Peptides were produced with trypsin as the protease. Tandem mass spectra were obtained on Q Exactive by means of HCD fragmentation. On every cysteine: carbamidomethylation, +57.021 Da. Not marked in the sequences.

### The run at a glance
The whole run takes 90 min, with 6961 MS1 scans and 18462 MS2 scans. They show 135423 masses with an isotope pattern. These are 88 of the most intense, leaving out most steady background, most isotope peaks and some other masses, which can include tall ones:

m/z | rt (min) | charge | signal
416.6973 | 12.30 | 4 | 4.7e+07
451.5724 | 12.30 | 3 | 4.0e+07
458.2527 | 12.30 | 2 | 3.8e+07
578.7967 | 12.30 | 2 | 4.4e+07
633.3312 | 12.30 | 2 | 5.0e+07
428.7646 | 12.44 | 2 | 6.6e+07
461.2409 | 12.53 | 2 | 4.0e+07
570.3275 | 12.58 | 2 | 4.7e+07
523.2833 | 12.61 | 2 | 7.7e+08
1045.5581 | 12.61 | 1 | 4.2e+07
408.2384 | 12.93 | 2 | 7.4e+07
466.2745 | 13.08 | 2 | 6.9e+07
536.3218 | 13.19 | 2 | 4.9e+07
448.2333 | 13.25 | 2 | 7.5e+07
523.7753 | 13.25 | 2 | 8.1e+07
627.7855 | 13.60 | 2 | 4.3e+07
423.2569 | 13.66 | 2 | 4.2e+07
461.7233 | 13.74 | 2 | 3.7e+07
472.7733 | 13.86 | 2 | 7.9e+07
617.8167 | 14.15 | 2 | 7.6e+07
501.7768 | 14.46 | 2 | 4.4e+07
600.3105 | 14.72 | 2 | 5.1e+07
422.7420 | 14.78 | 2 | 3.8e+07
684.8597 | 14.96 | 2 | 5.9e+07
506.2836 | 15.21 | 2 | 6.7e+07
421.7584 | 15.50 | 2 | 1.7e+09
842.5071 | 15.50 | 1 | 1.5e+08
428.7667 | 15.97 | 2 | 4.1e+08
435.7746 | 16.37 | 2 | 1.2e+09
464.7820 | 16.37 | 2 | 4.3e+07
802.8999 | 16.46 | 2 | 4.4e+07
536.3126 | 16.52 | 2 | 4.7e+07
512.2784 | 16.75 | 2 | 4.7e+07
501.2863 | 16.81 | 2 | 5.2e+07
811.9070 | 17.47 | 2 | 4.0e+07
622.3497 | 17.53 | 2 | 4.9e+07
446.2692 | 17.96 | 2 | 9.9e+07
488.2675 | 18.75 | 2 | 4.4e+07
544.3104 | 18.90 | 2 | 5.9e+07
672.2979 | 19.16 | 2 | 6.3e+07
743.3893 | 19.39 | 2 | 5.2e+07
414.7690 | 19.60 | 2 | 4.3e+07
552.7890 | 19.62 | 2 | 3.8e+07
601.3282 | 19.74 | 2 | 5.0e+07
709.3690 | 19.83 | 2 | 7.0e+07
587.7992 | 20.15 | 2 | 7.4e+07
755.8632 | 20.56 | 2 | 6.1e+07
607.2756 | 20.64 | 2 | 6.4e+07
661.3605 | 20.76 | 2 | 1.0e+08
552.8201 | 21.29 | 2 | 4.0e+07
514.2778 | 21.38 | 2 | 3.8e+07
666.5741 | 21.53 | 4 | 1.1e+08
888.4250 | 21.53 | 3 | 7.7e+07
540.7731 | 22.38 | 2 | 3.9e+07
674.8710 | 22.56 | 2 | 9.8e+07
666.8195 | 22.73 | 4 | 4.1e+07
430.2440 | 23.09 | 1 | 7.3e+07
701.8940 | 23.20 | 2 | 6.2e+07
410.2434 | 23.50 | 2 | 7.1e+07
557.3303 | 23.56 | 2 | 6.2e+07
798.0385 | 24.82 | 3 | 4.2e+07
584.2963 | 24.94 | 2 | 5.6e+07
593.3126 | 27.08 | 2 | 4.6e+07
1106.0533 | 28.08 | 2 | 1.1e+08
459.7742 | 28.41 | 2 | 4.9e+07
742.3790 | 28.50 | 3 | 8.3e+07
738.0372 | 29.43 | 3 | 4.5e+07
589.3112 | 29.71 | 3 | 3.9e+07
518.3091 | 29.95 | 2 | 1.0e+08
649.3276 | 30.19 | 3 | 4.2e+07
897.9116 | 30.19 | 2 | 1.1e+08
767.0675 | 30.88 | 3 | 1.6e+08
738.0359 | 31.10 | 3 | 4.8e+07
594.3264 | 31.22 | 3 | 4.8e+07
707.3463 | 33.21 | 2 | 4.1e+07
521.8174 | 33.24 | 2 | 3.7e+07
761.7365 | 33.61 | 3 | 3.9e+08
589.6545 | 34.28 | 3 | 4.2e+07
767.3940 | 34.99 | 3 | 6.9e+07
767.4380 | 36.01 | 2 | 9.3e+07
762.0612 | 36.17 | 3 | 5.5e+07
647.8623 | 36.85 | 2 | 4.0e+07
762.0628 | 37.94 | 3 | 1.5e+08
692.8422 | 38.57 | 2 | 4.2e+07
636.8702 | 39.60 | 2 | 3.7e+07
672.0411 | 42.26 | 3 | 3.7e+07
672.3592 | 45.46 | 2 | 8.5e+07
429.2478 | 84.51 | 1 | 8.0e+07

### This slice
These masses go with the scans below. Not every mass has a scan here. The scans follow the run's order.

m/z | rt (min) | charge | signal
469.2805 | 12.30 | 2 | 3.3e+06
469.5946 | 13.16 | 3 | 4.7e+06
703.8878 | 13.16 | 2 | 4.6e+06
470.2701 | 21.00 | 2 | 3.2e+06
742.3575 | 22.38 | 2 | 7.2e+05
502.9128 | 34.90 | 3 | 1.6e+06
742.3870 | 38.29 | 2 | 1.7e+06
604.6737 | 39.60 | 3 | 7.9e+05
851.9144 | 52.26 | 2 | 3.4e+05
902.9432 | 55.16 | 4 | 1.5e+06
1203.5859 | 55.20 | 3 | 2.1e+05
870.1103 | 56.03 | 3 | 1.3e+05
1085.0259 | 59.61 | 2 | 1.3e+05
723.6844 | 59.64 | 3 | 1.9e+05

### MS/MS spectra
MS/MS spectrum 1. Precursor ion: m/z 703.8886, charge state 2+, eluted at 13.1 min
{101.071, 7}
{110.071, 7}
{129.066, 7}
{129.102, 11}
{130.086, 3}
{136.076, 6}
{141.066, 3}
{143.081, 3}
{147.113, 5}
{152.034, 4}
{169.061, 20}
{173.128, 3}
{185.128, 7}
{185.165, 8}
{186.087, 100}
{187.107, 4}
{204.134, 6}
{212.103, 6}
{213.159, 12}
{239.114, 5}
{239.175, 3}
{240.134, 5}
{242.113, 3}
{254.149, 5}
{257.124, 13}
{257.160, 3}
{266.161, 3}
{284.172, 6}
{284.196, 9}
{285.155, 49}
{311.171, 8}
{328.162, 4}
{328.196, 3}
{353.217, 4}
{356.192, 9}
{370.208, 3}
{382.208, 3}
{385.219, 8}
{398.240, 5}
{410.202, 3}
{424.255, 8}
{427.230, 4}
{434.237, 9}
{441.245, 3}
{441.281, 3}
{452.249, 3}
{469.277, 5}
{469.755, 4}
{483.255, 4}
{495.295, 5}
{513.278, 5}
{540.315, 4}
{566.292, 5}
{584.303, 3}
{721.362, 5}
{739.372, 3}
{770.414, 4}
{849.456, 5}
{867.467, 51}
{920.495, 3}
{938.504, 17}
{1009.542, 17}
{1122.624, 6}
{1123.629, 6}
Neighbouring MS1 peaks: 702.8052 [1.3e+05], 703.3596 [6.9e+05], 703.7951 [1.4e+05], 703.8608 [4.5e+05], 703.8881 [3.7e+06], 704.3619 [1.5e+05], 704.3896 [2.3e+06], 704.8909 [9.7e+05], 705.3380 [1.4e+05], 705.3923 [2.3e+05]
Fragment matches: y1 at 147.113, y2 at 284.172, y3 at 385.219, y4 at 513.278, y7 at 770.414, y8 at 867.467, y8++ at 434.237, y9 at 938.504, y9++ at 469.755, y10 at 1009.542, y11 at 1122.624, b2 at 186.087, b3 at 285.155, b4 at 398.240, b5 at 469.277, b6 at 540.315, y1-H2O at 129.102, y1-NH3 at 130.086, y2-H2O at 266.161, y8-H2O at 849.456, y9-H2O at 920.495, b2-NH3 at 169.061, b5-NH3 at 452.249, a3 at 257.160, a5 at 441.281, internal AA at 143.081, internal LA at 185.128, internal VL-CO at 185.165, internal VL at 213.159, internal TH at 239.114, internal AAP at 240.134, internal PGS at 242.113, internal VLA at 284.196, internal LAAP at 353.217, internal PGSIQ at 483.255, internal PGSIQT at 584.303, imm. Q at 101.071, imm. H at 110.071, y11 isotope at 1123.629
Best hit: GQVLAAPGSIQTHK
Estimated confidence: fairly confident
Next best: none found

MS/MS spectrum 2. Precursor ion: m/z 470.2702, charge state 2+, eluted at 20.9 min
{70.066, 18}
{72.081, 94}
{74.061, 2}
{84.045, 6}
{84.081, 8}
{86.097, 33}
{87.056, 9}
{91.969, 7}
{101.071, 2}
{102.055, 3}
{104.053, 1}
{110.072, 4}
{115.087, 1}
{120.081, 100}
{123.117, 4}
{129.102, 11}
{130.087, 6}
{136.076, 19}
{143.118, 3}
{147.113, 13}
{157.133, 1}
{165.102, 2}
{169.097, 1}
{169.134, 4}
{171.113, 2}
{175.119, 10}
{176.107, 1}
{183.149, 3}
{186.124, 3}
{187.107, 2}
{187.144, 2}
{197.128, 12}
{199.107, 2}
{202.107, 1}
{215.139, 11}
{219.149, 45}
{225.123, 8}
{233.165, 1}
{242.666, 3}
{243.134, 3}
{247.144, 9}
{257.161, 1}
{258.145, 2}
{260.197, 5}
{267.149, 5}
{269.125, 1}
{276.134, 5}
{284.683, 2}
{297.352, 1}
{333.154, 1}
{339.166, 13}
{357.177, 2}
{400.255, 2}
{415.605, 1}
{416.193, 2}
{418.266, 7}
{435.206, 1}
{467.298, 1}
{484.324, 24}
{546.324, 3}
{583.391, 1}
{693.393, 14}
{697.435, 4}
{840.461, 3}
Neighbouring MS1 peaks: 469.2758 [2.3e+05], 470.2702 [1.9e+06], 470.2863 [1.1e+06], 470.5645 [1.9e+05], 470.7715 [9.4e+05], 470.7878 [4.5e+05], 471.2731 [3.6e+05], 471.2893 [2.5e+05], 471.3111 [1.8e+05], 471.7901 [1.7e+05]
Fragment matches: y1 at 147.113, y2 at 260.197, y4 at 418.266, y5 at 546.324, y6 at 693.393, y7 at 840.461, b2 at 247.144, y1-H2O at 129.102, y1-NH3 at 130.087, y4-H2O at 400.255, a2 at 219.149, internal TL-CO at 187.144, internal TL-H2O at 197.128, internal TL at 215.139, internal FQ at 276.134, internal FQG at 333.154, imm. V at 72.081, imm. T at 74.061, imm. Q-NH3 at 84.045, imm. K-NH3 at 84.081, imm. L/I at 86.097, imm. Q at 101.071, imm. F at 120.081
Best hit: VFFQGTLK
Estimated confidence: confident
Next best: none found

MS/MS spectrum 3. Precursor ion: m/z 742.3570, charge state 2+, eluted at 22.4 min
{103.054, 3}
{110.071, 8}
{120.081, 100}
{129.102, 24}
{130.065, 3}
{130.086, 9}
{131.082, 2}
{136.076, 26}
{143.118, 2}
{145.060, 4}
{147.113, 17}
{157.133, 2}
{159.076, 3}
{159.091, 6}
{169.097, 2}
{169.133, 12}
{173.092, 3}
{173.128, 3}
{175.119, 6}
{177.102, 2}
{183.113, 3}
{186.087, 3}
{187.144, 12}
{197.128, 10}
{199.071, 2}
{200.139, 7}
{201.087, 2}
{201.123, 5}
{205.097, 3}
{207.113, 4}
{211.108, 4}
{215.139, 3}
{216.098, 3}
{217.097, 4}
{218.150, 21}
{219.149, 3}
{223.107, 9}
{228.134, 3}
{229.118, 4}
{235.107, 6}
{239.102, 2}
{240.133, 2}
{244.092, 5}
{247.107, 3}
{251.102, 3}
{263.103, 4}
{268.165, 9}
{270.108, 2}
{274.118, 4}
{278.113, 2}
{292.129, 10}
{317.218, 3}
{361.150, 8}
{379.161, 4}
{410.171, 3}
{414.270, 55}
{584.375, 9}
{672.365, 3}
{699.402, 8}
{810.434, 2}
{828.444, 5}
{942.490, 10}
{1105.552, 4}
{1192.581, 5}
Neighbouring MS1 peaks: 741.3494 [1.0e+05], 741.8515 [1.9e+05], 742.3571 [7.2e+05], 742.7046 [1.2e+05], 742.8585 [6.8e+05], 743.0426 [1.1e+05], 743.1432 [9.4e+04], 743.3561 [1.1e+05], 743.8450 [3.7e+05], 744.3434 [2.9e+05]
Fragment matches: nothing assigned
Best hit: unassigned

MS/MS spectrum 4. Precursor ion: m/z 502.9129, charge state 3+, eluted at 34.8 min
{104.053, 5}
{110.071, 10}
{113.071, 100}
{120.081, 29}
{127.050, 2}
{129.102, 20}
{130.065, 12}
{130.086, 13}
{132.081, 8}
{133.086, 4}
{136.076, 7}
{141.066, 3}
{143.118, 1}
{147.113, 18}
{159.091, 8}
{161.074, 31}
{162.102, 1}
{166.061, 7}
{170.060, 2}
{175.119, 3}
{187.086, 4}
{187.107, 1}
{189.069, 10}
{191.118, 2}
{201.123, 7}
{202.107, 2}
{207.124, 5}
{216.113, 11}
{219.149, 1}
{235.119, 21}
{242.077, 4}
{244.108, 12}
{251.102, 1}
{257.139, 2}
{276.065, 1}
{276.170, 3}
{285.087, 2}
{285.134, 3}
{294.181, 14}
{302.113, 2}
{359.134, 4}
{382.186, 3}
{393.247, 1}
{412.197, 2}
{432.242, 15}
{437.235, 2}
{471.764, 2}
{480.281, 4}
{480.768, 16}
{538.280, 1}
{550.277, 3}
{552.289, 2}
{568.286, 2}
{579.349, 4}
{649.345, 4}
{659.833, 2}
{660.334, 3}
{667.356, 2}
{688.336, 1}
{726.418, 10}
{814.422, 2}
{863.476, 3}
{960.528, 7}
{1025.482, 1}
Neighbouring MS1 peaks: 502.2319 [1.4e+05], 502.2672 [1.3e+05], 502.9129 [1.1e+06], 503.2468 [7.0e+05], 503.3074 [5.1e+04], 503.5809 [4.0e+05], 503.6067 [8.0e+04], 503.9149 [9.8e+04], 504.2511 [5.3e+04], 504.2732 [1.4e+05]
Fragment matches: y1 at 147.113, y2 at 294.181, y3 at 393.247, y4 at 480.281, y5 at 579.349, y6 at 726.418, y7 at 863.476, y7++ at 432.242, y8 at 960.528, y8++ at 480.768, y9++ at 538.280, y11++ at 659.833, b2 at 189.069, y1-H2O at 129.102, y1-NH3 at 130.086, y2-H2O at 276.170, y8-H2O++ at 471.764, a2 at 161.074, internal VS at 187.107, internal PH-CO at 207.124, internal GW-CO at 216.113, internal PH at 235.119, internal GW at 244.108, internal HF-CO at 257.139, internal HF at 285.134, internal WD at 302.113, internal GWD at 359.134, internal PHF at 382.186, internal PHFVS at 568.286, internal PHFVSV at 667.356, imm. M at 104.053, imm. H at 110.071, imm. F at 120.081, imm. W at 159.091, y11++ isotope at 660.334
Best hit: GMGWDPHFVSVFK
Estimated confidence: confident
Next best: none found

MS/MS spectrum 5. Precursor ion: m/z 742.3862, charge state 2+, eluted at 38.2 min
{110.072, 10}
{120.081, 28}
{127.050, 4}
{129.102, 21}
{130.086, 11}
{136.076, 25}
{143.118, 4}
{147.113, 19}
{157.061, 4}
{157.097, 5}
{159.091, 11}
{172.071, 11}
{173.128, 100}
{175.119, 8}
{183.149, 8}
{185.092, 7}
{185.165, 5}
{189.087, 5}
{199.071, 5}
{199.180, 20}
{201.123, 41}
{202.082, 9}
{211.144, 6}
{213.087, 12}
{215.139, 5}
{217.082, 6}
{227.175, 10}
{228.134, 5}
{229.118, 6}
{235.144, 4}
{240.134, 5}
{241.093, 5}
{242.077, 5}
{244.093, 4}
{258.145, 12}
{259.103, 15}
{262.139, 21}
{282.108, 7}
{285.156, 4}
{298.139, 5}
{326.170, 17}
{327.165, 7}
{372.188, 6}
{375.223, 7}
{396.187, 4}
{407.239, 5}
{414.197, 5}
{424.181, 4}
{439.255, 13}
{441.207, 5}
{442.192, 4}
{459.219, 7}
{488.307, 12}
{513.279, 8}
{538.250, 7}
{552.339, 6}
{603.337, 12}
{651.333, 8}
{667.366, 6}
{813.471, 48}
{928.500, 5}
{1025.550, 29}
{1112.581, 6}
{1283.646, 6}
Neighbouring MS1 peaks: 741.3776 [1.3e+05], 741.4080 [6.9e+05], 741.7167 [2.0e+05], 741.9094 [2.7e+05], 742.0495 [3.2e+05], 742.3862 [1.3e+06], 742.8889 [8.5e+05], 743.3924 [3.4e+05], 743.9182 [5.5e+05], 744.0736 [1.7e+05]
Fragment matches: y1 at 147.113, y2 at 262.139, y3 at 375.223, y4 at 488.307, y5 at 603.337, y7 at 813.471, y7++ at 407.239, y8 at 928.500, y9 at 1025.550, y9++ at 513.279, y10 at 1112.581, y12 at 1283.646, b2 at 201.123, b3 at 258.145, b4 at 372.188, b5 at 459.219, y1-H2O at 129.102, y1-NH3 at 130.086, b3-H2O at 240.134, b5-H2O at 441.207, b5-NH3 at 442.192, a2 at 173.128, internal SP-CO at 157.097, internal GN at 172.071, internal PL-CO at 183.149, internal SP at 185.092, internal LI-CO at 199.180, internal NS at 202.082, internal PL at 211.144, internal PD at 213.087, internal LI at 227.175, internal LD at 229.118, internal GNS-H2O at 241.093, internal GNS at 259.103, internal LGN at 285.156, internal DPL at 326.170, internal PLDL at 439.255, internal PDPLD at 538.250, internal PLDLI at 552.339, internal PDPLDL at 651.333, internal PLDLID at 667.366
Best hit: SLGNSPDPLDLIDK
Estimated confidence: tentative
Next best: SLGNSPDPIDLIDK, tentative

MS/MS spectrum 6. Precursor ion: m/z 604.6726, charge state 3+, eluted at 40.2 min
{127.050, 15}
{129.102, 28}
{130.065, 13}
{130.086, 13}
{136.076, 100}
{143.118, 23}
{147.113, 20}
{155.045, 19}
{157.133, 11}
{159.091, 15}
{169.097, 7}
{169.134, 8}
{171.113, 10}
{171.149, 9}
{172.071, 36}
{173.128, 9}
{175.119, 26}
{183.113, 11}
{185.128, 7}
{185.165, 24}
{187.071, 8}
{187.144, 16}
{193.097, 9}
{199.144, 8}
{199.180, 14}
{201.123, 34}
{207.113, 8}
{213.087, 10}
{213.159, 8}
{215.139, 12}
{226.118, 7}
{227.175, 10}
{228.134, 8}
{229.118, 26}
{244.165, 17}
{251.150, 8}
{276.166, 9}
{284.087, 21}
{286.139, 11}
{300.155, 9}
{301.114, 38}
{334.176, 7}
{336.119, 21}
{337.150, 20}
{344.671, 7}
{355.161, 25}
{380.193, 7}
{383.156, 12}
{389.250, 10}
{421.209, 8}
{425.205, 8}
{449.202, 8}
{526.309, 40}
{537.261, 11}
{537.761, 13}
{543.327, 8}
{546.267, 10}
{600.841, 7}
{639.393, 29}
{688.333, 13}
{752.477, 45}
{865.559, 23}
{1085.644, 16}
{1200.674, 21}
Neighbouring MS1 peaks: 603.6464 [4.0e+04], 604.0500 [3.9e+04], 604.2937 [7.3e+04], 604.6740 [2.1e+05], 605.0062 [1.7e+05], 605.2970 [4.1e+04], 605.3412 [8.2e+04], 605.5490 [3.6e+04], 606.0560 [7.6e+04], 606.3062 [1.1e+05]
Fragment matches: y1 at 175.119, y2 at 276.166, y3 at 389.250, y4 at 526.309, y5 at 639.393, y6 at 752.477, y7 at 865.559, y9 at 1085.644, y9++ at 543.327, y10 at 1200.674, y10++ at 600.841, b2 at 172.071, b3 at 301.114, b2-NH3 at 155.045, b3-NH3 at 284.087, b4-NH3 at 383.156, internal VV-CO at 171.149, internal VL-CO at 185.165, internal IT-CO at 187.144, internal VV at 199.144, internal IL-CO at 199.180, internal EV-CO at 201.123, internal VL at 213.159, internal IT at 215.139, internal IL at 227.175, internal EV at 229.118, internal IH at 251.150, internal LDG at 286.139, internal GYI at 334.176, internal DGY at 336.119, internal LDGY at 449.202, imm. Y at 136.076
Best hit: GNEVVLDGYILIHITR
Estimated confidence: fairly confident
Next best: none found

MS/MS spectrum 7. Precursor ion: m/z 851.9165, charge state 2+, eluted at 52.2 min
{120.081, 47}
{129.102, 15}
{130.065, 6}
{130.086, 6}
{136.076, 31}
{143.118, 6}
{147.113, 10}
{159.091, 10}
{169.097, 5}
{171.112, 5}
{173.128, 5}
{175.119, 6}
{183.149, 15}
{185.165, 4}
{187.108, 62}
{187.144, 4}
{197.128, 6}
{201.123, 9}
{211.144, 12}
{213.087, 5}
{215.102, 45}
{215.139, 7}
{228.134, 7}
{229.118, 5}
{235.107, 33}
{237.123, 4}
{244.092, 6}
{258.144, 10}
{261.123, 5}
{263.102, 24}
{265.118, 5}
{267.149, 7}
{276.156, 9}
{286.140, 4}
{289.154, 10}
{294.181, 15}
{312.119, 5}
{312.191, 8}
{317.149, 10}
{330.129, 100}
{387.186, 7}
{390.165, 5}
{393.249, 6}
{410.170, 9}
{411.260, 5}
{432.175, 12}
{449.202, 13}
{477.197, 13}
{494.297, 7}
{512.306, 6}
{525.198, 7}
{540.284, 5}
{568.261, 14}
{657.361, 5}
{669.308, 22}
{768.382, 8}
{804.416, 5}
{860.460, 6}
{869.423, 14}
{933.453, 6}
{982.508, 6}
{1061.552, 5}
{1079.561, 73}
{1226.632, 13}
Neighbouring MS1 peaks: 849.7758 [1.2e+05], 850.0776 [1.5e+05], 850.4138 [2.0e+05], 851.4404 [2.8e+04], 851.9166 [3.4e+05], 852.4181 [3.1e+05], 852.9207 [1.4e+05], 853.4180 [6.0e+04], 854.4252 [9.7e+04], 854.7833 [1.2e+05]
Fragment matches: y1 at 147.113, y2 at 276.156, y4 at 568.261, y5 at 669.308, y6 at 768.382, y7 at 869.423, y8 at 982.508, y9 at 1079.561, y9++ at 540.284, y10 at 1226.632, b2 at 215.102, b3 at 330.129, b4 at 477.197, y1-H2O at 129.102, y1-NH3 at 130.086, y2-H2O at 258.144, y3-H2O at 387.186, y9-H2O at 1061.552, b3-H2O at 312.119, a2 at 187.108, a4 at 449.202, internal TV-CO at 173.128, internal PL-CO at 183.149, internal LT-CO at 187.144, internal LT-H2O at 197.128, internal TV at 201.123, internal PL at 211.144, internal LT at 215.139, internal DF-CO at 235.107, internal TY-CO at 237.123, internal DF at 263.102, internal TY at 265.118, internal PLT-H2O at 294.181, internal PLT at 312.191, internal DFF at 410.170, internal PLTV at 411.260, internal PLTVT at 512.306, imm. F at 120.081, imm. Y at 136.076
Best hit: DVDFFPLTVTYEEK
Estimated confidence: confident
Next best: none found

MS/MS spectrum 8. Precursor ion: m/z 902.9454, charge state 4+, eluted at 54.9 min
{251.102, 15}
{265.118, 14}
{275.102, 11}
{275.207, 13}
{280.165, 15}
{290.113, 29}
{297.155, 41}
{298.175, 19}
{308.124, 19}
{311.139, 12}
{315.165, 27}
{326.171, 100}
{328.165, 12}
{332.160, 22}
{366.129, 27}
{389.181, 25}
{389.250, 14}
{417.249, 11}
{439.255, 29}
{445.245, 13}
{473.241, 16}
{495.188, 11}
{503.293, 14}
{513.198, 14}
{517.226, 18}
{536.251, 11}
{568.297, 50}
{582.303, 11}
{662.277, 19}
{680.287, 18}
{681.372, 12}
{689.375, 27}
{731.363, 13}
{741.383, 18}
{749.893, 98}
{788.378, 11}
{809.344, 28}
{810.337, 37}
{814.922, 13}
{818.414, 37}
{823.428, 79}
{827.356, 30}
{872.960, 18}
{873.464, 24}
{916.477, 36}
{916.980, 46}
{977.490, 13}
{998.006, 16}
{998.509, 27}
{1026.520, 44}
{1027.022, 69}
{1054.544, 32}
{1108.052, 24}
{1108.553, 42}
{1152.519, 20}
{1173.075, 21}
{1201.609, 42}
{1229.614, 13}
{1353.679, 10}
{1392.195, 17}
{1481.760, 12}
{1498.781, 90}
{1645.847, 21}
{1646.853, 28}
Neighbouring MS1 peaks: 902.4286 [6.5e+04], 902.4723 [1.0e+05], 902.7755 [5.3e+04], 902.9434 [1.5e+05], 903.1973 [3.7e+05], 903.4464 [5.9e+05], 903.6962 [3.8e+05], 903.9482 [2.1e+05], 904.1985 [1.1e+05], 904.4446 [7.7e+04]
Fragment matches: y2 at 275.207, y3 at 389.250, y4 at 503.293, y5 at 689.375, y6 at 818.414, y8 at 1054.544, y9 at 1201.609, y12 at 1498.781, y12++ at 749.893, y13 at 1645.847, y13++ at 823.428, y14++ at 872.960, y15++ at 916.477, y16++ at 998.006, y17++ at 1026.520, y18++ at 1108.052, b3 at 315.165, b5 at 517.226, b6 at 680.287, b7 at 827.356, b10 at 1152.519, y12-NH3 at 1481.760, y12-NH3++ at 741.383, b3-H2O at 297.155, b6-H2O at 662.277, b7-H2O at 809.344, b7-NH3 at 810.337, internal YS at 251.102, internal PTV-H2O at 280.165, internal GYS-H2O at 290.113, internal PTV at 298.175, internal GYS at 308.124, internal YF at 311.139, internal PVE at 326.171, internal SDY at 366.129, internal PVEL at 439.255, internal VFPT at 445.245, internal FPVE at 473.241, internal SDYF at 513.198, internal PVELE at 568.297, internal PTVFH at 582.303, internal PTVFHV at 681.372, internal PVELEY at 731.363, y14++ isotope at 873.464, y15++ isotope at 916.980, y16++ isotope at 998.509, y17++ isotope at 1027.022, y18++ isotope at 1108.553, y13 isotope at 1646.853
Best hit: NTVSDYFPVELEYGYSVFPTVFHVEWNNKK
Estimated confidence: confident
Next best: none found

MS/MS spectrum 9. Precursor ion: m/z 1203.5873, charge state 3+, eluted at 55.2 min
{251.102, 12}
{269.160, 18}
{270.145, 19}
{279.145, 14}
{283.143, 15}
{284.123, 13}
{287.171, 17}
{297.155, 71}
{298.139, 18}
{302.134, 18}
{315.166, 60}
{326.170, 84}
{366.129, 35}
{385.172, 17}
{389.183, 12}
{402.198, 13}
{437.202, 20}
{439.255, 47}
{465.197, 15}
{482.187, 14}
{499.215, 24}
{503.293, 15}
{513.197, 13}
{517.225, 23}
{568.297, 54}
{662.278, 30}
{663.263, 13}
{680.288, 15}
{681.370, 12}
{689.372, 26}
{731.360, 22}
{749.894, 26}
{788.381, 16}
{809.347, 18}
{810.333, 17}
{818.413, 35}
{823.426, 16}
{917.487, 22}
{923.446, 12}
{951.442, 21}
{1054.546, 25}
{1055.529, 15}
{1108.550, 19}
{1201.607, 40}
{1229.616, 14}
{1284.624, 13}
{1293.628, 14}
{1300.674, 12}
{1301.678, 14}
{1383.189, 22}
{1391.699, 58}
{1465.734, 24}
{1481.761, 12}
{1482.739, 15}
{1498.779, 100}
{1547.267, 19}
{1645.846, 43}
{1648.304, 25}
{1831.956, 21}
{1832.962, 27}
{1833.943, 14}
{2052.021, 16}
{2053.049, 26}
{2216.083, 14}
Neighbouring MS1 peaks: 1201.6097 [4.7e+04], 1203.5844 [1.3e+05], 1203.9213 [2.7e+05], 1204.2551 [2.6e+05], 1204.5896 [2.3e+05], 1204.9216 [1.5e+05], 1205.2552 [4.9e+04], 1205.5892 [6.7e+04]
The same neutral mass as scan 8, at another charge and at about the same time. The peaks in common include scan 8's y5, y6, y8, y9, y12, y12++, y13 and y13++.
Fragment matches: y4 at 503.293, y5 at 689.372, y6 at 818.413, y7 at 917.487, y8 at 1054.546, y9 at 1201.607, y10 at 1300.674, y12 at 1498.779, y12++ at 749.894, y13 at 1645.846, y13++ at 823.426, y15 at 1831.956, y17 at 2052.021, y21++ at 1293.628, y23++ at 1391.699, b3 at 315.166, b4 at 402.198, b5 at 517.225, b6 at 680.288, y12-NH3 at 1481.761, y21-H2O++ at 1284.624, y23-NH3++ at 1383.189, b3-H2O at 297.155, b3-NH3 at 298.139, b4-NH3 at 385.172, b5-H2O at 499.215, b6-H2O at 662.278, b6-NH3 at 663.263, b7-H2O at 809.347, b7-NH3 at 810.333, a3 at 287.171, internal YS at 251.102, internal VSD-H2O at 284.123, internal VSD at 302.134, internal PVE at 326.170, internal SDY at 366.129, internal PVEL at 439.255, internal VSDY at 465.197, internal SDYF at 513.197, internal PVELE at 568.297, internal PTVFHV at 681.370, internal PVELEY at 731.360, y10 isotope at 1301.678, y15 isotope at 1832.962
Best hit: NTVSDYFPVELEYGYSVFPTVFHVEWNNKK
Estimated confidence: confident
Next best: none found

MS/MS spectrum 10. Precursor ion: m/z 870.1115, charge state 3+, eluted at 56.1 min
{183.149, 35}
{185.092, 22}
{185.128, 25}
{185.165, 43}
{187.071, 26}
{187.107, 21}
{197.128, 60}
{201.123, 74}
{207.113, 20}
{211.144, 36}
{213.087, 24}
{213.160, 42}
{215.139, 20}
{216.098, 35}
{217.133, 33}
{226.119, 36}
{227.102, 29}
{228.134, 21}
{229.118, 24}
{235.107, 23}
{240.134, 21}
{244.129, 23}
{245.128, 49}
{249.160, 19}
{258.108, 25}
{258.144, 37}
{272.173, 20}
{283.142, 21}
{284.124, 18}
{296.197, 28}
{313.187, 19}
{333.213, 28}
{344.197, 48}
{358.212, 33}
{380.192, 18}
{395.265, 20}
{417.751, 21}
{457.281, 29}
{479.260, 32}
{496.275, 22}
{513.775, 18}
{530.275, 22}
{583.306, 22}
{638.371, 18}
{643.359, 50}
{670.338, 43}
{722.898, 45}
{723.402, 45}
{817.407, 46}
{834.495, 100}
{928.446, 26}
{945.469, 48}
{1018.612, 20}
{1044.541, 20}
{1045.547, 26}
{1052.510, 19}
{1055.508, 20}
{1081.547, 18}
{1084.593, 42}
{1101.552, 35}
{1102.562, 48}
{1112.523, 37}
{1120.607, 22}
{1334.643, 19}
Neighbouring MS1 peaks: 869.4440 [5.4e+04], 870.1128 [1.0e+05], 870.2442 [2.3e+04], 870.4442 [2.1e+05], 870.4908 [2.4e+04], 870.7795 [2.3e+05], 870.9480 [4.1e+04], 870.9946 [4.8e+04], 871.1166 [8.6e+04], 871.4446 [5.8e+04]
Fragment matches: y3 at 333.213, y4 at 496.275, y5 at 583.306, y6 at 670.338, y7 at 817.407, y8 at 945.469, y10 at 1101.552, b2 at 211.144, b3 at 358.212, b4 at 457.281, b5 at 643.359, b9 at 1044.541, y8-NH3 at 928.446, a2 at 183.149, internal TGV-H2O at 240.134, internal TGV at 258.144, internal PFV at 344.197, internal PFVW at 530.275, b9 isotope at 1045.547
Best hit: IPFVWLSNSFTNTGVQFSSYSVK
Estimated confidence: confident
Next best: none found

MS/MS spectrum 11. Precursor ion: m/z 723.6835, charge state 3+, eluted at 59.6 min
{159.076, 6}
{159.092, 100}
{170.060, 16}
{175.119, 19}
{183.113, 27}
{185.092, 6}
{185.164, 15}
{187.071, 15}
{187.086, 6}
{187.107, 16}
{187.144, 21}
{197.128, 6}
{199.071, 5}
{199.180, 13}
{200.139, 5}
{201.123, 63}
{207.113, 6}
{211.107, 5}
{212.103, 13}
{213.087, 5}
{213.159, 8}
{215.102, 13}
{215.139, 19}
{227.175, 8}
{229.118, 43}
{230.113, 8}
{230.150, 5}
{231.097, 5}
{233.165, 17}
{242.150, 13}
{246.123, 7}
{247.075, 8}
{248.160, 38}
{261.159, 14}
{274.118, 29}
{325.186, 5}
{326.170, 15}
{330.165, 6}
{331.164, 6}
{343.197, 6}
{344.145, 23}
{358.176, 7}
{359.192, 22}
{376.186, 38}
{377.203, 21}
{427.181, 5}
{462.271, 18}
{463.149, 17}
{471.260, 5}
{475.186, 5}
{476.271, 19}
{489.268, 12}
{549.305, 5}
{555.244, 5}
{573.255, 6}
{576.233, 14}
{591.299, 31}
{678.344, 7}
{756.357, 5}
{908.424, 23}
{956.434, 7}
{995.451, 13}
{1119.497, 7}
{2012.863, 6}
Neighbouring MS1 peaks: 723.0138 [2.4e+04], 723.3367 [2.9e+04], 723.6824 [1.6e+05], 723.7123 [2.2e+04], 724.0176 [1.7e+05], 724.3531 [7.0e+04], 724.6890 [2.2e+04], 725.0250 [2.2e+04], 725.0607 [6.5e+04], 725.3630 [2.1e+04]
Fragment matches: y2 at 248.160, y3 at 377.203, y4 at 476.271, y5 at 591.299, y7 at 908.424, y8 at 995.451, b2 at 229.118, b3 at 376.186, b4 at 489.268, y2-H2O at 230.150, y3-H2O at 359.192, b2-H2O at 211.107, b3-H2O at 358.176, b4-H2O at 471.260, a2 at 201.123, internal DV-CO at 187.107, internal TL-CO at 187.144, internal TL-H2O at 197.128, internal QT-H2O at 212.103, internal ET-H2O at 213.087, internal DV at 215.102, internal TL at 215.139, internal QT at 230.113, internal ET at 231.097, internal FI-CO at 233.165, internal IQ at 242.150, internal SW-CO at 246.123, internal MD at 247.075, internal FI at 261.159, internal SW at 274.118, internal IQT-H2O at 325.186, internal TLD at 330.165, internal IQT at 343.197, internal LDD at 344.145, internal MDVE at 475.186, imm. W at 159.092
Best hit: EVFIQTLDDLSWMDVETK
Estimated confidence: confident
Next best: none found

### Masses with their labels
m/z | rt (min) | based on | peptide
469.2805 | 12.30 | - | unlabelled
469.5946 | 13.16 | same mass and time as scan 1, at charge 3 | GQVLAAPGSIQTHK
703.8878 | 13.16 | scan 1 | GQVLAAPGSIQTHK
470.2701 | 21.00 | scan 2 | VFFQGTLK
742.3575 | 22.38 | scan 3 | unlabelled
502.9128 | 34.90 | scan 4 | GMGWDPHFVSVFK
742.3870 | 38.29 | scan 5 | SLGNSPDPLDLIDK (I or L uncertain)
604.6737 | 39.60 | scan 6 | GNEVVLDGYILIHITR
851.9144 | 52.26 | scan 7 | DVDFFPLTVTYEEK
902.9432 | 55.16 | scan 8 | NTVSDYFPVELEYGYSVFPTVFHVEWNNKK
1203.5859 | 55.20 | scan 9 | NTVSDYFPVELEYGYSVFPTVFHVEWNNKK
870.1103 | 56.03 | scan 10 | IPFVWLSNSFTNTGVQFSSYSVK
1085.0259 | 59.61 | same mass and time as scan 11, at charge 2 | EVFIQTLDDLSWMDVETK
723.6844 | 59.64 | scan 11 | EVFIQTLDDLSWMDVETK